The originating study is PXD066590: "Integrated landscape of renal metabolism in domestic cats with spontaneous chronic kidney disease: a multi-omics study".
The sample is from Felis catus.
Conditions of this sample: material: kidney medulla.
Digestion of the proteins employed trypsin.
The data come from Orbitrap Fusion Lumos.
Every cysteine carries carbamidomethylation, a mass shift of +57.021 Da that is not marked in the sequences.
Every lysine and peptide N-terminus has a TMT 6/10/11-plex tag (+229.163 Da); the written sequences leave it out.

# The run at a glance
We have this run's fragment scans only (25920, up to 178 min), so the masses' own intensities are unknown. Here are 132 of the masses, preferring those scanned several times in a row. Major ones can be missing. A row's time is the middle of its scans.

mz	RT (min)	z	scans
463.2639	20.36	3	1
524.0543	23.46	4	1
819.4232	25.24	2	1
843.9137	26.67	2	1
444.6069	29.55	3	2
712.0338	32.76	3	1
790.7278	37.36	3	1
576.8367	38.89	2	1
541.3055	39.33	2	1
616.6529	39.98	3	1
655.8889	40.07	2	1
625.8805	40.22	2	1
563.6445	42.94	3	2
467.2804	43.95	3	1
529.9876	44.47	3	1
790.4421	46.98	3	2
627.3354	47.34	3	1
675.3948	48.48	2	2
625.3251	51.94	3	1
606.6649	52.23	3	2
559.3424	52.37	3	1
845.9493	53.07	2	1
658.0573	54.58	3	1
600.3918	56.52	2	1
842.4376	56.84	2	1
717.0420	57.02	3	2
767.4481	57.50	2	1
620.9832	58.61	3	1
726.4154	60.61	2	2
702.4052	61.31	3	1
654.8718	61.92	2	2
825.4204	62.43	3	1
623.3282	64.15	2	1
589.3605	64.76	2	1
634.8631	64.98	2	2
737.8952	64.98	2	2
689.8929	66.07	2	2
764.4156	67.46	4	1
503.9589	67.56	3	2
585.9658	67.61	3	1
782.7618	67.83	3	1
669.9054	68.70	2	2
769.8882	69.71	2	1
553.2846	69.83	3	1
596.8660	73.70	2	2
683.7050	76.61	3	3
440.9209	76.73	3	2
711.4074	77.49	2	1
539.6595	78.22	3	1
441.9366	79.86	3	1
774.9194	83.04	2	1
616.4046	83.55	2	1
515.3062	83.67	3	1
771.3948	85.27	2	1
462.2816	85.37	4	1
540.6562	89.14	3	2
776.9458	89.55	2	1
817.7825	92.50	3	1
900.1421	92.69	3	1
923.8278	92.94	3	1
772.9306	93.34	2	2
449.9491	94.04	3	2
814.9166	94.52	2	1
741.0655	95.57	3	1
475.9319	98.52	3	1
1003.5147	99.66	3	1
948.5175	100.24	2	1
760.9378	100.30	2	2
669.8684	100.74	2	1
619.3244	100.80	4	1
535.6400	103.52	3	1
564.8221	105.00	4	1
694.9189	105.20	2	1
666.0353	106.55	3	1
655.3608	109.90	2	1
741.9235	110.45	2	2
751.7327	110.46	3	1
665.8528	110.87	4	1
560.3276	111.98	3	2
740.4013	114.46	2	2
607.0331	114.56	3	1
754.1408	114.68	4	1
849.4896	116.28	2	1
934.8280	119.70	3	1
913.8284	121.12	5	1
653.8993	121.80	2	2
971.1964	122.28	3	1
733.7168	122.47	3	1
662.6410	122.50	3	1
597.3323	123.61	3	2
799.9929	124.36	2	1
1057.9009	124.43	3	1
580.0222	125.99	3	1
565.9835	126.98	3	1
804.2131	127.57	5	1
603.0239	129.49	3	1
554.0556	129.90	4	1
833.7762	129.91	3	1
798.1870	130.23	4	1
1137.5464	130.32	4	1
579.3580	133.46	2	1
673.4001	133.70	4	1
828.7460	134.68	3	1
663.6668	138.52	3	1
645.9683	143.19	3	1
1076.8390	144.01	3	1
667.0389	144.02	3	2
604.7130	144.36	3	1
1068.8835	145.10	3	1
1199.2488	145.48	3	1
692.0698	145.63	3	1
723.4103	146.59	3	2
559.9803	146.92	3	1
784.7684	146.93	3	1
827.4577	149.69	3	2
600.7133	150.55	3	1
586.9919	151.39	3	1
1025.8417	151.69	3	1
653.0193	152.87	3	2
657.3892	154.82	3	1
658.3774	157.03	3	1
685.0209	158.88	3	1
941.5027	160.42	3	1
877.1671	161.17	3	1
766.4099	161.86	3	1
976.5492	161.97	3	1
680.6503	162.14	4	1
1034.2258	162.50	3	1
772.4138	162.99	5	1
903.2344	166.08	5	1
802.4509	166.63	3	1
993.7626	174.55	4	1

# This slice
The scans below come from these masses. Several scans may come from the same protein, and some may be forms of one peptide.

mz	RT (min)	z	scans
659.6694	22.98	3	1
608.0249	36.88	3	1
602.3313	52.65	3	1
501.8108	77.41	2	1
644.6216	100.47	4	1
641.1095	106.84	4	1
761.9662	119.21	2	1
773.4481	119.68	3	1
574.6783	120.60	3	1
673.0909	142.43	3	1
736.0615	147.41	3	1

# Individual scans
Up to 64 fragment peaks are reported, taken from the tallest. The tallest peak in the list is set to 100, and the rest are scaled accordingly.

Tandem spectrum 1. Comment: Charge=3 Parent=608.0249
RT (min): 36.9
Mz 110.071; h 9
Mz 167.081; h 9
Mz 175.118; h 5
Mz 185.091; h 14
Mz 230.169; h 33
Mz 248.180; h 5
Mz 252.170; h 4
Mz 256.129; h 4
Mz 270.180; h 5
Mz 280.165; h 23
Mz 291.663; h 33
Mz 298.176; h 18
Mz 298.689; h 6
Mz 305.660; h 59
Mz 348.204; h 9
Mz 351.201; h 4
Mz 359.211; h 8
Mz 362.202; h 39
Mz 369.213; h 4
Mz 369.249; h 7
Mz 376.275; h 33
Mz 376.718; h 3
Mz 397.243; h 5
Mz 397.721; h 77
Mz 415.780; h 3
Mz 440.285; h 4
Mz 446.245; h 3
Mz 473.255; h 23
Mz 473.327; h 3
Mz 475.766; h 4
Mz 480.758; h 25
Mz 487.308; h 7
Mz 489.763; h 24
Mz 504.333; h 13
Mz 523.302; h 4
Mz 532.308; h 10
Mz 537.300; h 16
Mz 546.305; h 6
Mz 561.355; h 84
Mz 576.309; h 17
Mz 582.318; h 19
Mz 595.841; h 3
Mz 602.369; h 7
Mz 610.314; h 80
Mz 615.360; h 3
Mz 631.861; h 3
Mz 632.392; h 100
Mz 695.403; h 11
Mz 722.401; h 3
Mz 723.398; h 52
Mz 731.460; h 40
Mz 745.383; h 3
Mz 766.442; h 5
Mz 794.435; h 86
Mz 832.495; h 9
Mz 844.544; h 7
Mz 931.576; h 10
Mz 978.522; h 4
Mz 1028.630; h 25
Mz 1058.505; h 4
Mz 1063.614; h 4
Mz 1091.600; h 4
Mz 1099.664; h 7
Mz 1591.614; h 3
Shortlist:
  ENHLAPSLVAGQK	0.99
From: Cordon-bleu ubiquitin-like domain-containing protein (COBLL1, A0ABI7ZJ39)
Peak labels:
| m/z | ion |
|---|---|
| 110.071 | imm H |
| 167.081 | internal-PS-H2O |
| 185.091 | internal-PS |
| 230.169 | whole tag |
| 256.129 | internal-APS |
| 280.165 | internal-PSL-H2O |
| 298.176 | internal-PSL |
| 305.660 | b3(2+) |
| 359.211 | b1 |
| 362.202 | b4(2+) |
| 369.213 | internal-LAPS |
| 376.275 | y1 |
| 397.243 | internal-PSLV |
| 397.721 | b5(2+) |
| 446.245 | b6(2+) |
| 473.255 | b2 |
| 480.758 | b7-H2O(2+) |
| 487.308 | y2-NH3 |
| 489.763 | b7(2+) |
| 504.333 | y2 |
| 537.300 | b8-H2O(2+) |
| 546.305 | b8(2+) |
| 561.355 | y3 |
| 582.318 | a3 |
| 595.841 | b9(2+) |
| 610.314 | b3 |
| 615.360 | y4-NH3 |
| 632.392 | y4 |
| 695.403 | a4 |
| 723.398 | b4 |
| 731.460 | y5 |
| 766.442 | a5 |
| 794.435 | b5 |
| 844.544 | y6 |
| 931.576 | y7 |
| 978.522 | b7 |
| 1028.630 | y8 |
| 1063.614 | a8 |
| 1091.600 | b8 |
| 1099.664 | y9 |

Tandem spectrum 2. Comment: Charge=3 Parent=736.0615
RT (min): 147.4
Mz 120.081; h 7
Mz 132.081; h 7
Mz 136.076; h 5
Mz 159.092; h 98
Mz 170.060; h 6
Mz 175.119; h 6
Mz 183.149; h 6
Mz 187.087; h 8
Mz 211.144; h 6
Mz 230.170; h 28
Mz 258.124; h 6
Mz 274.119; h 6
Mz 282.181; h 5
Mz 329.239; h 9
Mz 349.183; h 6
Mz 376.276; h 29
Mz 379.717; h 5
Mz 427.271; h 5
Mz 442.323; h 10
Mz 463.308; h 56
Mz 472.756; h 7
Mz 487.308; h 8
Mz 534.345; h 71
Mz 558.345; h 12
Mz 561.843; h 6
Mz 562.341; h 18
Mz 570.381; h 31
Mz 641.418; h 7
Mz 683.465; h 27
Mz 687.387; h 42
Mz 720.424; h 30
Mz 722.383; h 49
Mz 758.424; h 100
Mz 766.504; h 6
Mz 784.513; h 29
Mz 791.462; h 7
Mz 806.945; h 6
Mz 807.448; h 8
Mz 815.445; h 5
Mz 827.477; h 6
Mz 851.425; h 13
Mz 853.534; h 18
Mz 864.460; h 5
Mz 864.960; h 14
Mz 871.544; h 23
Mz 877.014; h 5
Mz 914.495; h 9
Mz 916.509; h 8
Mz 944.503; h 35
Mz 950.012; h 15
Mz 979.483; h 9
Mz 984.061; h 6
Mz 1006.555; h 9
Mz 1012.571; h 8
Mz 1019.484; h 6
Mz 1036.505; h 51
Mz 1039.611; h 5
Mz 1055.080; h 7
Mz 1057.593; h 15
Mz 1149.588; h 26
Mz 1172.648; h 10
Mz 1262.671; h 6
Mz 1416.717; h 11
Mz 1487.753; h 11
Shortlist:
  ASVAEAWLLGQEPYLSSR	0.99
From: Spectrin beta chain (SPTBN1, A0ABI7VRP5)
Peak labels:
| m/z | ion |
|---|---|
| 136.076 | imm Y |
| 159.092 | imm W |
| 175.119 | y1 |
| 230.170 | whole tag |
| 258.124 | internal-AW |
| 349.183 | y3 |
| 487.308 | b3 |
| 558.345 | b4 |
| 687.387 | b5 |
| 722.383 | y6 |
| 758.424 | b6 |
| 851.425 | y7 |
| 916.509 | a7 |
| 944.503 | b7 |
| 979.483 | y8 |
| 1019.484 | y9-NH3 |
| 1036.505 | y9 |
| 1057.593 | b8 |
| 1149.588 | y10 |
| 1262.671 | y11 |

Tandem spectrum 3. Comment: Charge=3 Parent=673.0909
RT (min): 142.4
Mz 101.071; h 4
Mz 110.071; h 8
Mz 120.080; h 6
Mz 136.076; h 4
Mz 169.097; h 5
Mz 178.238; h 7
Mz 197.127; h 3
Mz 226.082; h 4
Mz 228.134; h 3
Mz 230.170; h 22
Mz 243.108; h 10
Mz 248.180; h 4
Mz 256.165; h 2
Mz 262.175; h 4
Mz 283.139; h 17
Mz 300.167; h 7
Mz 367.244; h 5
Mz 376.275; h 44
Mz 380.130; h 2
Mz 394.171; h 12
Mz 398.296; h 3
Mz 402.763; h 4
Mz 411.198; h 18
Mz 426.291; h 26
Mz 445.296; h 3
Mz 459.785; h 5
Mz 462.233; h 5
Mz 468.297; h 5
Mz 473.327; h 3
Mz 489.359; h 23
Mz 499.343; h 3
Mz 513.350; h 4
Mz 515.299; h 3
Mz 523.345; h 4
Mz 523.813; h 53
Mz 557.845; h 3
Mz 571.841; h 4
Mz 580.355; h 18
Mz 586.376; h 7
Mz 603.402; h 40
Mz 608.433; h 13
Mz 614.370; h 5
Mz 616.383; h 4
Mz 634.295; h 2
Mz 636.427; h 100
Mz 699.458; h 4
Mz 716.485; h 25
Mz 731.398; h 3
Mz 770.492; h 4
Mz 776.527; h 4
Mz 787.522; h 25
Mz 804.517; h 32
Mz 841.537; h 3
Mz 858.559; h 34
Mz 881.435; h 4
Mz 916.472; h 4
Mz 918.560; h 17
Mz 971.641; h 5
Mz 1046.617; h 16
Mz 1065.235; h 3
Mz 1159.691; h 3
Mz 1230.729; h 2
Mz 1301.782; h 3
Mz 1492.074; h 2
Shortlist:
  PVPLPANQLAALNLK	0.99
From: Cordon-bleu ubiquitin-like domain-containing protein (COBLL1, A0ABI7ZJ39)
Peak labels:
| m/z | ion |
|---|---|
| 101.071 | imm Q |
| 169.097 | internal-PA |
| 197.127 | internal-VP |
| 228.134 | internal-LN |
| 230.170 | whole tag |
| 243.108 | internal-NQ |
| 256.165 | internal-LAA |
| 283.139 | internal-PAN |
| 376.275 | y1 |
| 398.296 | a2 |
| 411.198 | internal-PANQ |
| 426.291 | b2 |
| 489.359 | y2 |
| 523.345 | b3 |
| 586.376 | y3-NH3 |
| 603.402 | y3 |
| 608.433 | a4 |
| 636.427 | b4 |
| 699.458 | y4-NH3 |
| 716.485 | y4 |
| 770.492 | y5-NH3 |
| 776.527 | a6 |
| 787.522 | y5 |
| 804.517 | b6 |
| 841.537 | y6-NH3 |
| 858.559 | y6 |
| 918.560 | b7 |
| 971.641 | y7 |
| 1046.617 | b8 |
| 1230.729 | b10 |
| 1301.782 | b11 |

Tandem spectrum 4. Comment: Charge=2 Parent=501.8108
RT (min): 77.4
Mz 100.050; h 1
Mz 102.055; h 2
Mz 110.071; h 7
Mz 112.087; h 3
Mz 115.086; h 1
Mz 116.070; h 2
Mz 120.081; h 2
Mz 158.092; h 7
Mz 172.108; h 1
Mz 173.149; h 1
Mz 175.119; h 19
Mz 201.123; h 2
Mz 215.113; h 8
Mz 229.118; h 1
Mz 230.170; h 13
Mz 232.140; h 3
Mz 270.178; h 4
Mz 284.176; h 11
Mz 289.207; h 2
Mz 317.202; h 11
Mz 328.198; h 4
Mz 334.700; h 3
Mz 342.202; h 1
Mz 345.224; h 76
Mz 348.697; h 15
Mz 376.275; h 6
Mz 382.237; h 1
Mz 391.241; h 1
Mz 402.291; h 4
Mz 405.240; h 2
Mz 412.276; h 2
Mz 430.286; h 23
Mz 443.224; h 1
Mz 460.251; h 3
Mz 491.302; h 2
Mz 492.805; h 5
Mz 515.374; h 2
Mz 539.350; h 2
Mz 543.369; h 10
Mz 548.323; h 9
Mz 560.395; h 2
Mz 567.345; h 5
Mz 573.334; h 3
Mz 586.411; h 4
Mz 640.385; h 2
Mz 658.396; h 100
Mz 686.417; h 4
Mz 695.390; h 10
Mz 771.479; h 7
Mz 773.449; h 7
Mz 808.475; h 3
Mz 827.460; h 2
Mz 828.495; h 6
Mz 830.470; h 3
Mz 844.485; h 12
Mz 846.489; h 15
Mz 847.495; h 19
Shortlist:
  SLLDIGR	0.98
From: Complement factor B (CFB, A0ABI7YSR0)
Peak labels:
| m/z | ion |
|---|---|
| 112.087 | imm R-NH3 |
| 158.092 | y1-NH3 |
| 175.119 | y1 |
| 201.123 | internal-LD-CO |
| 215.113 | y2-NH3 |
| 229.118 | internal-LD |
| 230.170 | whole tag |
| 232.140 | y2 |
| 289.207 | a1 |
| 317.202 | b1 |
| 328.198 | y3-NH3 |
| 342.202 | internal-LLD |
| 345.224 | y3 |
| 402.291 | a2 |
| 412.276 | b2-H2O |
| 430.286 | b2 |
| 443.224 | y4-NH3 |
| 460.251 | y4 |
| 492.805 | precursor-H2O(2+) |
| 515.374 | a3 |
| 543.369 | b3 |
| 573.334 | y5 |
| 640.385 | b4-H2O |
| 658.396 | b4 |
| 686.417 | y6 |
| 771.479 | b5 |
| 828.495 | b6 |
Probably co-isolated: SLHELFGDK (3+, m/z 501.96): y1 376.275, y2 491.302, y3 548.323, b3 567.345, y4 695.390, y5 808.475

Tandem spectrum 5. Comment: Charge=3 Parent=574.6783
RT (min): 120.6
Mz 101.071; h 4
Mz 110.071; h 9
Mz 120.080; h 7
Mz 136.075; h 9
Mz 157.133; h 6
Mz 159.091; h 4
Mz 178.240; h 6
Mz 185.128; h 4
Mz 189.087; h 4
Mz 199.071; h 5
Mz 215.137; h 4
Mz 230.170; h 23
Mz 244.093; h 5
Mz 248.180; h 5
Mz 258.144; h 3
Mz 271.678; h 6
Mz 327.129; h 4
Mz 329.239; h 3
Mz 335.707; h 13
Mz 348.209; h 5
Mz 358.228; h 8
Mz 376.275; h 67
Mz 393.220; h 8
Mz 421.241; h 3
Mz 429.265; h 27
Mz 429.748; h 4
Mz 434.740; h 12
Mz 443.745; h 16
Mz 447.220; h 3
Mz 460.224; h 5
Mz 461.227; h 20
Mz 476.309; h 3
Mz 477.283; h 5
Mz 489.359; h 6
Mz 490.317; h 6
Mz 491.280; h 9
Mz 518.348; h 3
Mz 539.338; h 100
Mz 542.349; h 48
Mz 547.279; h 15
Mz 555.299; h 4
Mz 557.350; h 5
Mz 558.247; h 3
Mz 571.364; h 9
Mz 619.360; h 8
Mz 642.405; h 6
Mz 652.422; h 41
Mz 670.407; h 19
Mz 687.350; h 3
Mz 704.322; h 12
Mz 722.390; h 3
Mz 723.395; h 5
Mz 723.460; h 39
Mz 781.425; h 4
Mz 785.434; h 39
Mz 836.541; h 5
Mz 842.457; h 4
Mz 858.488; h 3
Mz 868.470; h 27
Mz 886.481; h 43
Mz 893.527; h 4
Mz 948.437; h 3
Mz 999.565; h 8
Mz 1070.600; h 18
Shortlist:
  QALQDTLALYK	0.99
From: Spectrin beta chain (SPTBN1, A0ABI7VRP5)
Peak labels:
| m/z | ion |
|---|---|
| 101.071 | imm Q |
| 136.075 | imm Y |
| 157.133 | internal-AL-CO |
| 185.128 | internal-AL |
| 215.137 | internal-TL |
| 230.170 | whole tag |
| 244.093 | internal-QD |
| 358.228 | b1 |
| 376.275 | y1 |
| 429.265 | b2 |
| 539.338 | y2 |
| 542.349 | b3 |
| 652.422 | y3 |
| 670.407 | b4 |
| 723.460 | y4 |
| 785.434 | b5 |
| 836.541 | y5 |
| 858.488 | a6 |
| 868.470 | b6-H2O |
| 886.481 | b6 |
| 999.565 | b7 |
| 1070.600 | b8 |

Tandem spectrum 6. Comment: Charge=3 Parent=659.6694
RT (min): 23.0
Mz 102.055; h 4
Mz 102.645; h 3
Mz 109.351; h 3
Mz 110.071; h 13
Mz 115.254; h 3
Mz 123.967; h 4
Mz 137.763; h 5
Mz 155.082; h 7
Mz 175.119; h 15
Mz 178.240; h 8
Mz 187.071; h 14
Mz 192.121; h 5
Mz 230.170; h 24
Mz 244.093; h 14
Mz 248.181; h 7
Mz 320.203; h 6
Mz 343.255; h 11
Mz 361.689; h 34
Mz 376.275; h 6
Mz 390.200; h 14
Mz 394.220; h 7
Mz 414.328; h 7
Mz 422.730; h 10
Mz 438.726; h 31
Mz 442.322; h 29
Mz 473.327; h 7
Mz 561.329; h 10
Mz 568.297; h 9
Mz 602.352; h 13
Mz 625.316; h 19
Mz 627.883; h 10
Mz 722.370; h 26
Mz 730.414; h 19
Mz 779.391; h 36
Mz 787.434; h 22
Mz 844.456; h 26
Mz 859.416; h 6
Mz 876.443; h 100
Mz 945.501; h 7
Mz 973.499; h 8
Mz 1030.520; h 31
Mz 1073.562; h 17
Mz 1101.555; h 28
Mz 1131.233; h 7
Shortlist:
  LVCQGGEGAPGPGAGQHR	0.99
From: hypoxia-inducible factor-proline dioxygenase (EGLN1, A0ABI7XJX6)
Peak labels:
| m/z | ion |
|---|---|
| 102.055 | imm E |
| 110.071 | imm H |
| 155.082 | internal-PG |
| 175.119 | y1 |
| 187.071 | internal-GE |
| 230.170 | whole tag |
| 244.093 | internal-GGE |
| 343.255 | b1 |
| 361.689 | y7(2+) |
| 390.200 | y8(2+) |
| 414.328 | a2 |
| 438.726 | y9(2+) |
| 442.322 | b2 |
| 568.297 | y5 |
| 602.352 | b3 |
| 625.316 | y6 |
| 722.370 | y7 |
| 730.414 | b4 |
| 779.391 | y8 |
| 787.434 | b5 |
| 844.456 | b6 |
| 859.416 | y9-NH3 |
| 876.443 | y9 |
| 945.501 | a7 |
| 973.499 | b7 |
| 1030.520 | b8 |
| 1073.562 | a9 |
| 1101.555 | b9 |

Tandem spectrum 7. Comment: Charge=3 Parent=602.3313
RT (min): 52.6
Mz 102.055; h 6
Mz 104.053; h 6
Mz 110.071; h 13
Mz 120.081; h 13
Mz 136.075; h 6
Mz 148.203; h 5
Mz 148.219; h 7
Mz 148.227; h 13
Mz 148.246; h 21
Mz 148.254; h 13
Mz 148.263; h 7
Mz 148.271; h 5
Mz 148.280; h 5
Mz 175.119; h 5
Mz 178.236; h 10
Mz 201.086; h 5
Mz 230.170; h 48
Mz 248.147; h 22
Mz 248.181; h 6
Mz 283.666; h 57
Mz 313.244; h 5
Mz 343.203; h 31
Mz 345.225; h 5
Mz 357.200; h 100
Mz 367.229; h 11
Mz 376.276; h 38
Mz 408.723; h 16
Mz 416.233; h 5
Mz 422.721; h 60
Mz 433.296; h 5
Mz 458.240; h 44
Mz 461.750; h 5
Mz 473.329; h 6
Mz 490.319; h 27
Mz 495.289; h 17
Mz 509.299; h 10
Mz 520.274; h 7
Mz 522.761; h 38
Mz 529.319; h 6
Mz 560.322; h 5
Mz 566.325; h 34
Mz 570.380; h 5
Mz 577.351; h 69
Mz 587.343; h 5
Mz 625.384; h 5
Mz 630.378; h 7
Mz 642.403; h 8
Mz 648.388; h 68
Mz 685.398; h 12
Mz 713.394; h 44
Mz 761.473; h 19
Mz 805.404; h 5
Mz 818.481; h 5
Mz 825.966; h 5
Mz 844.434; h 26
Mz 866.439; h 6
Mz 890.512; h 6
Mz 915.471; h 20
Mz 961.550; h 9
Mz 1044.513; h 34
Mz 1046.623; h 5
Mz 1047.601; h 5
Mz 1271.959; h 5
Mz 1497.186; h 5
Shortlist:
  HQAFMAELASNK	0.99
From: Spectrin beta chain (SPTBN1, A0ABI7VRP5)
Peak labels:
| m/z | ion |
|---|---|
| 102.055 | imm E |
| 104.053 | imm M |
| 110.071 | imm H |
| 120.081 | imm F |
| 201.086 | internal-AE |
| 230.170 | whole tag |
| 248.147 | b2(2+) |
| 283.666 | b3(2+) |
| 357.200 | b4(2+) |
| 367.229 | b1 |
| 376.276 | y1 |
| 422.721 | b5(2+) |
| 458.240 | b6(2+) |
| 490.319 | y2 |
| 495.289 | b2 |
| 522.761 | b7(2+) |
| 560.322 | y3-NH3 |
| 566.325 | b3 |
| 577.351 | y3 |
| 630.378 | y4-H2O |
| 648.388 | y4 |
| 685.398 | a4 |
| 713.394 | b4 |
| 761.473 | y5 |
| 844.434 | b5 |
| 890.512 | y6 |
| 915.471 | b6 |
| 961.550 | y7 |
| 1044.513 | b7 |

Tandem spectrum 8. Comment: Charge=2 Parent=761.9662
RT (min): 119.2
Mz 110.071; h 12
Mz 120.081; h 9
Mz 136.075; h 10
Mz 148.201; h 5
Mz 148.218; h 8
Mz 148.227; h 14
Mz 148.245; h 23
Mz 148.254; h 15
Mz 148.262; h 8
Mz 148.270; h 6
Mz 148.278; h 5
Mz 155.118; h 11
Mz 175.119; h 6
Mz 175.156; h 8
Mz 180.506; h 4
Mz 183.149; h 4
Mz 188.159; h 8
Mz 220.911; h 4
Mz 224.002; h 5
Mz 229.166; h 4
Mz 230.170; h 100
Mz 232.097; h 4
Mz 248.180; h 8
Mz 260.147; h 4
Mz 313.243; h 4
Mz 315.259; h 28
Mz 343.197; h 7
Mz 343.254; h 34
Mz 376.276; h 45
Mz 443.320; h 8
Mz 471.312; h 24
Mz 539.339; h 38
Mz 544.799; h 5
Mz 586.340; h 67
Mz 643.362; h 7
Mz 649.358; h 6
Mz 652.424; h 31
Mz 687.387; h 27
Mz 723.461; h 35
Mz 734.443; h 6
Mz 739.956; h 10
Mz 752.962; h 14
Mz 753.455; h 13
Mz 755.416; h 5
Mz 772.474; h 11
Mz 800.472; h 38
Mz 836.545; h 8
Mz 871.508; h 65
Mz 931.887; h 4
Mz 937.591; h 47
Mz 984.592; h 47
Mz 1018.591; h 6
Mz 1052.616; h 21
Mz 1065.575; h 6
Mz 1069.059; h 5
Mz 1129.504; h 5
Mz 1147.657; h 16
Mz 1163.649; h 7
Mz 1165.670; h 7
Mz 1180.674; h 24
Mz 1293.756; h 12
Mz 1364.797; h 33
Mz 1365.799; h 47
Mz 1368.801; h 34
Relative to scan 5, this peptide measures about 199.10 Da lighter. Recurring here: scan 5's y1, y2, y3, y4 and y5. Moved by the same mass: that scan's b3 to 343.254 (b1 here), b4 to 471.312 (b2 here), b5 to 586.340 (b3 here), b6 to 687.387 (b4 here), b7 to 800.472 (b5 here).
Shortlist:
  LQDTLALYK	0.99
From: Spectrin beta chain (SPTBN1, A0ABI7VRP5)
Peak labels:
| m/z | ion |
|---|---|
| 136.075 | imm Y |
| 230.170 | whole tag |
| 315.259 | a1 |
| 343.254 | b1 |
| 376.276 | y1 |
| 443.320 | a2 |
| 471.312 | b2 |
| 539.339 | y2 |
| 586.340 | b3 |
| 652.424 | y3 |
| 687.387 | b4 |
| 723.461 | y4 |
| 752.962 | precursor-H2O(2+) |
| 753.455 | precursor-NH3(2+) |
| 772.474 | a5 |
| 800.472 | b5 |
| 836.545 | y5 |
| 871.508 | b6 |
| 937.591 | y6 |
| 984.592 | b7 |
| 1052.616 | y7 |
| 1147.657 | b8 |
| 1163.649 | y8-NH3 |
| 1180.674 | y8 |

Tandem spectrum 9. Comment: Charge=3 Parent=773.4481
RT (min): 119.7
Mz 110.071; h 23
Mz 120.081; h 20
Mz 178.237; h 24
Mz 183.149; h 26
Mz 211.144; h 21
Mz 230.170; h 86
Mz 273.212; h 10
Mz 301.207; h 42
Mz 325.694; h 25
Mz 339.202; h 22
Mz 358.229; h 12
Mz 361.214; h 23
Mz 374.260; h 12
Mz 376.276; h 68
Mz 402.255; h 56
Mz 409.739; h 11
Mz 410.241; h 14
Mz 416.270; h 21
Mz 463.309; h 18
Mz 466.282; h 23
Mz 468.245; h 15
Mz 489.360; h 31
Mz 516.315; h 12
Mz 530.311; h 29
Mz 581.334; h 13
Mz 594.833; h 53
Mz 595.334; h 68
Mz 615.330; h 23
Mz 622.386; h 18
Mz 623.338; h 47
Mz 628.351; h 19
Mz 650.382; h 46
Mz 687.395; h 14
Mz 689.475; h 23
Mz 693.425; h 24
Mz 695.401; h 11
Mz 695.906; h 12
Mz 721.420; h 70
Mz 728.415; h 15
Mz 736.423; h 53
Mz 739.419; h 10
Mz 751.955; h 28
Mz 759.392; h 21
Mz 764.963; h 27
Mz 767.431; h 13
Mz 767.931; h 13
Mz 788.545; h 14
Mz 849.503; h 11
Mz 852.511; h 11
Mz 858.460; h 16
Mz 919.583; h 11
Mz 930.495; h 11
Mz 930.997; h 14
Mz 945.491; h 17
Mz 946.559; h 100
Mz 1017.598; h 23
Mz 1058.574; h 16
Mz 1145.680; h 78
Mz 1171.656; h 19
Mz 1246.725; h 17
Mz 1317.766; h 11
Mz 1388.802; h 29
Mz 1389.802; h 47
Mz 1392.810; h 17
Shortlist:
  VSPHAPLQELAPIICSK	0.99
From: Cordon-bleu ubiquitin-like domain-containing protein (COBLL1, A0ABI7ZJ39)
Peak labels:
| m/z | ion |
|---|---|
| 110.071 | imm H |
| 230.170 | whole tag |
| 325.694 | b4(2+) |
| 339.202 | internal-PLQ |
| 361.214 | b5(2+) |
| 376.276 | y1 |
| 409.739 | b6(2+) |
| 410.241 | internal-APLQ |
| 416.270 | b2 |
| 463.309 | y2 |
| 466.282 | b7(2+) |
| 468.245 | internal-PLQE |
| 530.311 | b8(2+) |
| 581.334 | internal-PLQEL |
| 594.833 | b9(2+) |
| 595.334 | b9(2+) isotope |
| 622.386 | a4 |
| 623.338 | y3 |
| 650.382 | b4 |
| 693.425 | a5 |
| 721.420 | b5 |
| 736.423 | y4 |
| 849.503 | y5 |
| 946.559 | y6 |
| 1017.598 | y7 |
Probably co-isolated: ATPEMVSLLK (2+, m/z 773.97): b2 402.255, y2 489.360, b4 628.351, y4 689.475, b5 759.392, y5 788.545, b6 858.460, y6 919.583, b7 945.491, b8 1058.574, y8 1145.680, b9 1171.656, y9 1246.725

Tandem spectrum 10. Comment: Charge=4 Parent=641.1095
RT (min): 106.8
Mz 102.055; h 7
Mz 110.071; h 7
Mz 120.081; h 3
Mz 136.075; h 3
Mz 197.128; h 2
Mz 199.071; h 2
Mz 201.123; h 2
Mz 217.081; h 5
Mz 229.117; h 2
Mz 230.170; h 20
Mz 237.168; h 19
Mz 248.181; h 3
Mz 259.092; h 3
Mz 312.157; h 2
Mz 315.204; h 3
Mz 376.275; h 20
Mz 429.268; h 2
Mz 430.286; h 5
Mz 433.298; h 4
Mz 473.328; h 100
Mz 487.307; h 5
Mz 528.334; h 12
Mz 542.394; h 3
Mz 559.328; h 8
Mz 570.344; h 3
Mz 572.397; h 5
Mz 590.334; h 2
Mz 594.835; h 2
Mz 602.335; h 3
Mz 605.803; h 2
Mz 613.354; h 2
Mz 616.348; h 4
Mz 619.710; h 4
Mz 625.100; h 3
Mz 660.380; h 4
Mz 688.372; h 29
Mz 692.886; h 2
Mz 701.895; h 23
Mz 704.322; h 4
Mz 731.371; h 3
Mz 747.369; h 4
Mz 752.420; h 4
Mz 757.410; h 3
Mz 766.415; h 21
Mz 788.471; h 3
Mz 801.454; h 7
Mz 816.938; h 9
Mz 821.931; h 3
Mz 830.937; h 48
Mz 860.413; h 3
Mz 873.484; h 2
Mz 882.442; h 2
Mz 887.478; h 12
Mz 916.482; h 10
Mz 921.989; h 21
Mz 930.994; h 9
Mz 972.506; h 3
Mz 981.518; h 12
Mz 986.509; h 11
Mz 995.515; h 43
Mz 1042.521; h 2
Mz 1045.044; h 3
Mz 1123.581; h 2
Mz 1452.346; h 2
Shortlist:
  SLEEIDEKEELSEVPK	0.99
From: Cordon-bleu ubiquitin-like domain-containing protein (COBLL1, A0ABI7ZJ39)
Peak labels:
| m/z | ion |
|---|---|
| 102.055 | imm E |
| 197.128 | internal-VP |
| 199.071 | internal-SE-H2O |
| 201.123 | internal-LS |
| 217.081 | internal-SE |
| 229.117 | internal-ID |
| 230.170 | whole tag |
| 237.168 | y2(2+) |
| 259.092 | internal-EE |
| 376.275 | y1 |
| 430.286 | b2 |
| 473.328 | y2 |
| 487.307 | internal-EK |
| 559.328 | b3 |
| 572.397 | y3 |
| 602.335 | internal-DEK |
| 616.348 | internal-EKE |
| 660.380 | a4 |
| 688.372 | b4 |
| 692.886 | b8-H2O(2+) |
| 701.895 | b8(2+) |
| 757.410 | b9-H2O(2+) |
| 766.415 | b9(2+) |
| 788.471 | y5 |
| 801.454 | b5 |
| 821.931 | b10-H2O(2+) |
| 830.937 | b10(2+) |
| 887.478 | b11(2+) |
| 916.482 | b6 |
| 921.989 | b12-H2O(2+) |
| 930.994 | b12(2+) |
| 986.509 | b13-H2O(2+) |
| 995.515 | b13(2+) |
| 1045.044 | b14(2+) |

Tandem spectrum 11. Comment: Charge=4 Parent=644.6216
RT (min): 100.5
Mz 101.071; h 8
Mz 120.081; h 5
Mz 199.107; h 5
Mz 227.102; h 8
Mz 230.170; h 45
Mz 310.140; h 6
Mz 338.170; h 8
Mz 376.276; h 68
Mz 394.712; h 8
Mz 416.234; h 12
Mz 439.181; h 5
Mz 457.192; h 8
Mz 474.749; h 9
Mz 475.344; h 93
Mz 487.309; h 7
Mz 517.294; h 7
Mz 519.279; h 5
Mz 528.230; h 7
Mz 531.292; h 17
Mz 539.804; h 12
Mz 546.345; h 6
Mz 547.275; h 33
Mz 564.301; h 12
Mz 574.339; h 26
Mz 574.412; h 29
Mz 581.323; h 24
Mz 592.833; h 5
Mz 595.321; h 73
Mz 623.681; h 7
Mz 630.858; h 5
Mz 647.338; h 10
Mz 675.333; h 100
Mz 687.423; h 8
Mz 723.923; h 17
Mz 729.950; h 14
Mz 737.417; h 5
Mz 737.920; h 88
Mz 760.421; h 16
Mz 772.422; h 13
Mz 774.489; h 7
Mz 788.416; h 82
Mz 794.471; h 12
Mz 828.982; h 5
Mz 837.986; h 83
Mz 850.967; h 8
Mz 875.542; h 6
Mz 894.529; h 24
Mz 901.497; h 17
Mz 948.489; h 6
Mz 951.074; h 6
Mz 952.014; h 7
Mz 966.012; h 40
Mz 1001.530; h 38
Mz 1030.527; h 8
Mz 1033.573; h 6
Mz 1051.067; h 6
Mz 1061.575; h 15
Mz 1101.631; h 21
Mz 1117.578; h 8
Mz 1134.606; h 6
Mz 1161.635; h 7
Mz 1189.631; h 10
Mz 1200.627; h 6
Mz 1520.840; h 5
Shortlist:
  EGMQLISEKPETEAVVK	0.99
From: Spectrin beta chain (SPTBN1, A0ABI7VRP5)
Peak labels:
| m/z | ion |
|---|---|
| 101.071 | imm Q |
| 199.107 | internal-PE-CO |
| 227.102 | internal-PE |
| 230.170 | whole tag |
| 376.276 | y1 |
| 416.234 | b2 |
| 457.192 | internal-PETE |
| 475.344 | y2 |
| 487.309 | internal-EK |
| 519.279 | a3 |
| 528.230 | internal-PETEA |
| 547.275 | b3 |
| 574.339 | internal-SEK |
| 574.412 | y3 |
| 647.338 | a4 |
| 675.333 | b4 |
| 687.423 | internal-ISEK |
| 729.950 | y9(2+) |
| 737.920 | b9(2+) |
| 760.421 | a5 |
| 774.489 | y5 |
| 788.416 | b5 |
| 794.471 | y10(2+) |
| 828.982 | y11-H2O(2+) |
| 837.986 | y11(2+) |
| 850.967 | b11(2+) |
| 875.542 | y6 |
| 894.529 | y12(2+) |
| 901.497 | b6 |
| 951.074 | y13(2+) |
| 966.012 | b13(2+) |
| 1001.530 | b14(2+) |
| 1051.067 | b15(2+) |
| 1101.631 | y8 |
| 1117.578 | b8 |

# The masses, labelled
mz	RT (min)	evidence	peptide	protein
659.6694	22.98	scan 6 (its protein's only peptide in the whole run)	LVCQGGEGAPGPGAGQHR	EGLN1 (rests on one peptide)
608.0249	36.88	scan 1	ENHLAPSLVAGQK	COBLL1
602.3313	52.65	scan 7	HQAFMAELASNK	SPTBN1
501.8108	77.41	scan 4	SLLDIGR	CFB
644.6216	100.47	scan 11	EGMQLISEKPETEAVVK	SPTBN1
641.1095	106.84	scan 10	SLEEIDEKEELSEVPK	COBLL1
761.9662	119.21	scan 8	LQDTLALYK	SPTBN1
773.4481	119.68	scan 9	VSPHAPLQELAPIICSK	COBLL1
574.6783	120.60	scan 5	QALQDTLALYK	SPTBN1
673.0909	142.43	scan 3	PVPLPANQLAALNLK	COBLL1
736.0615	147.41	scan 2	ASVAEAWLLGQEPYLSSR	SPTBN1

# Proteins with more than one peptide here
- Scans 1, 3, 9 and 10: 4 peptides of Cordon-bleu ubiquitin-like domain-containing protein (COBLL1, A0ABI7ZJ39). These scans cover residues 192-208, 485-500, 646-658 and 1024-1038 of its 1197 residues.
- Scans 2, 5, 7, 8 and 11: 5 peptides of Spectrin beta chain (SPTBN1, A0ABI7VRP5). These scans cover residues 830-840, 1303-1314, 1323-1339 and 2013-2030 of its 2351 residues.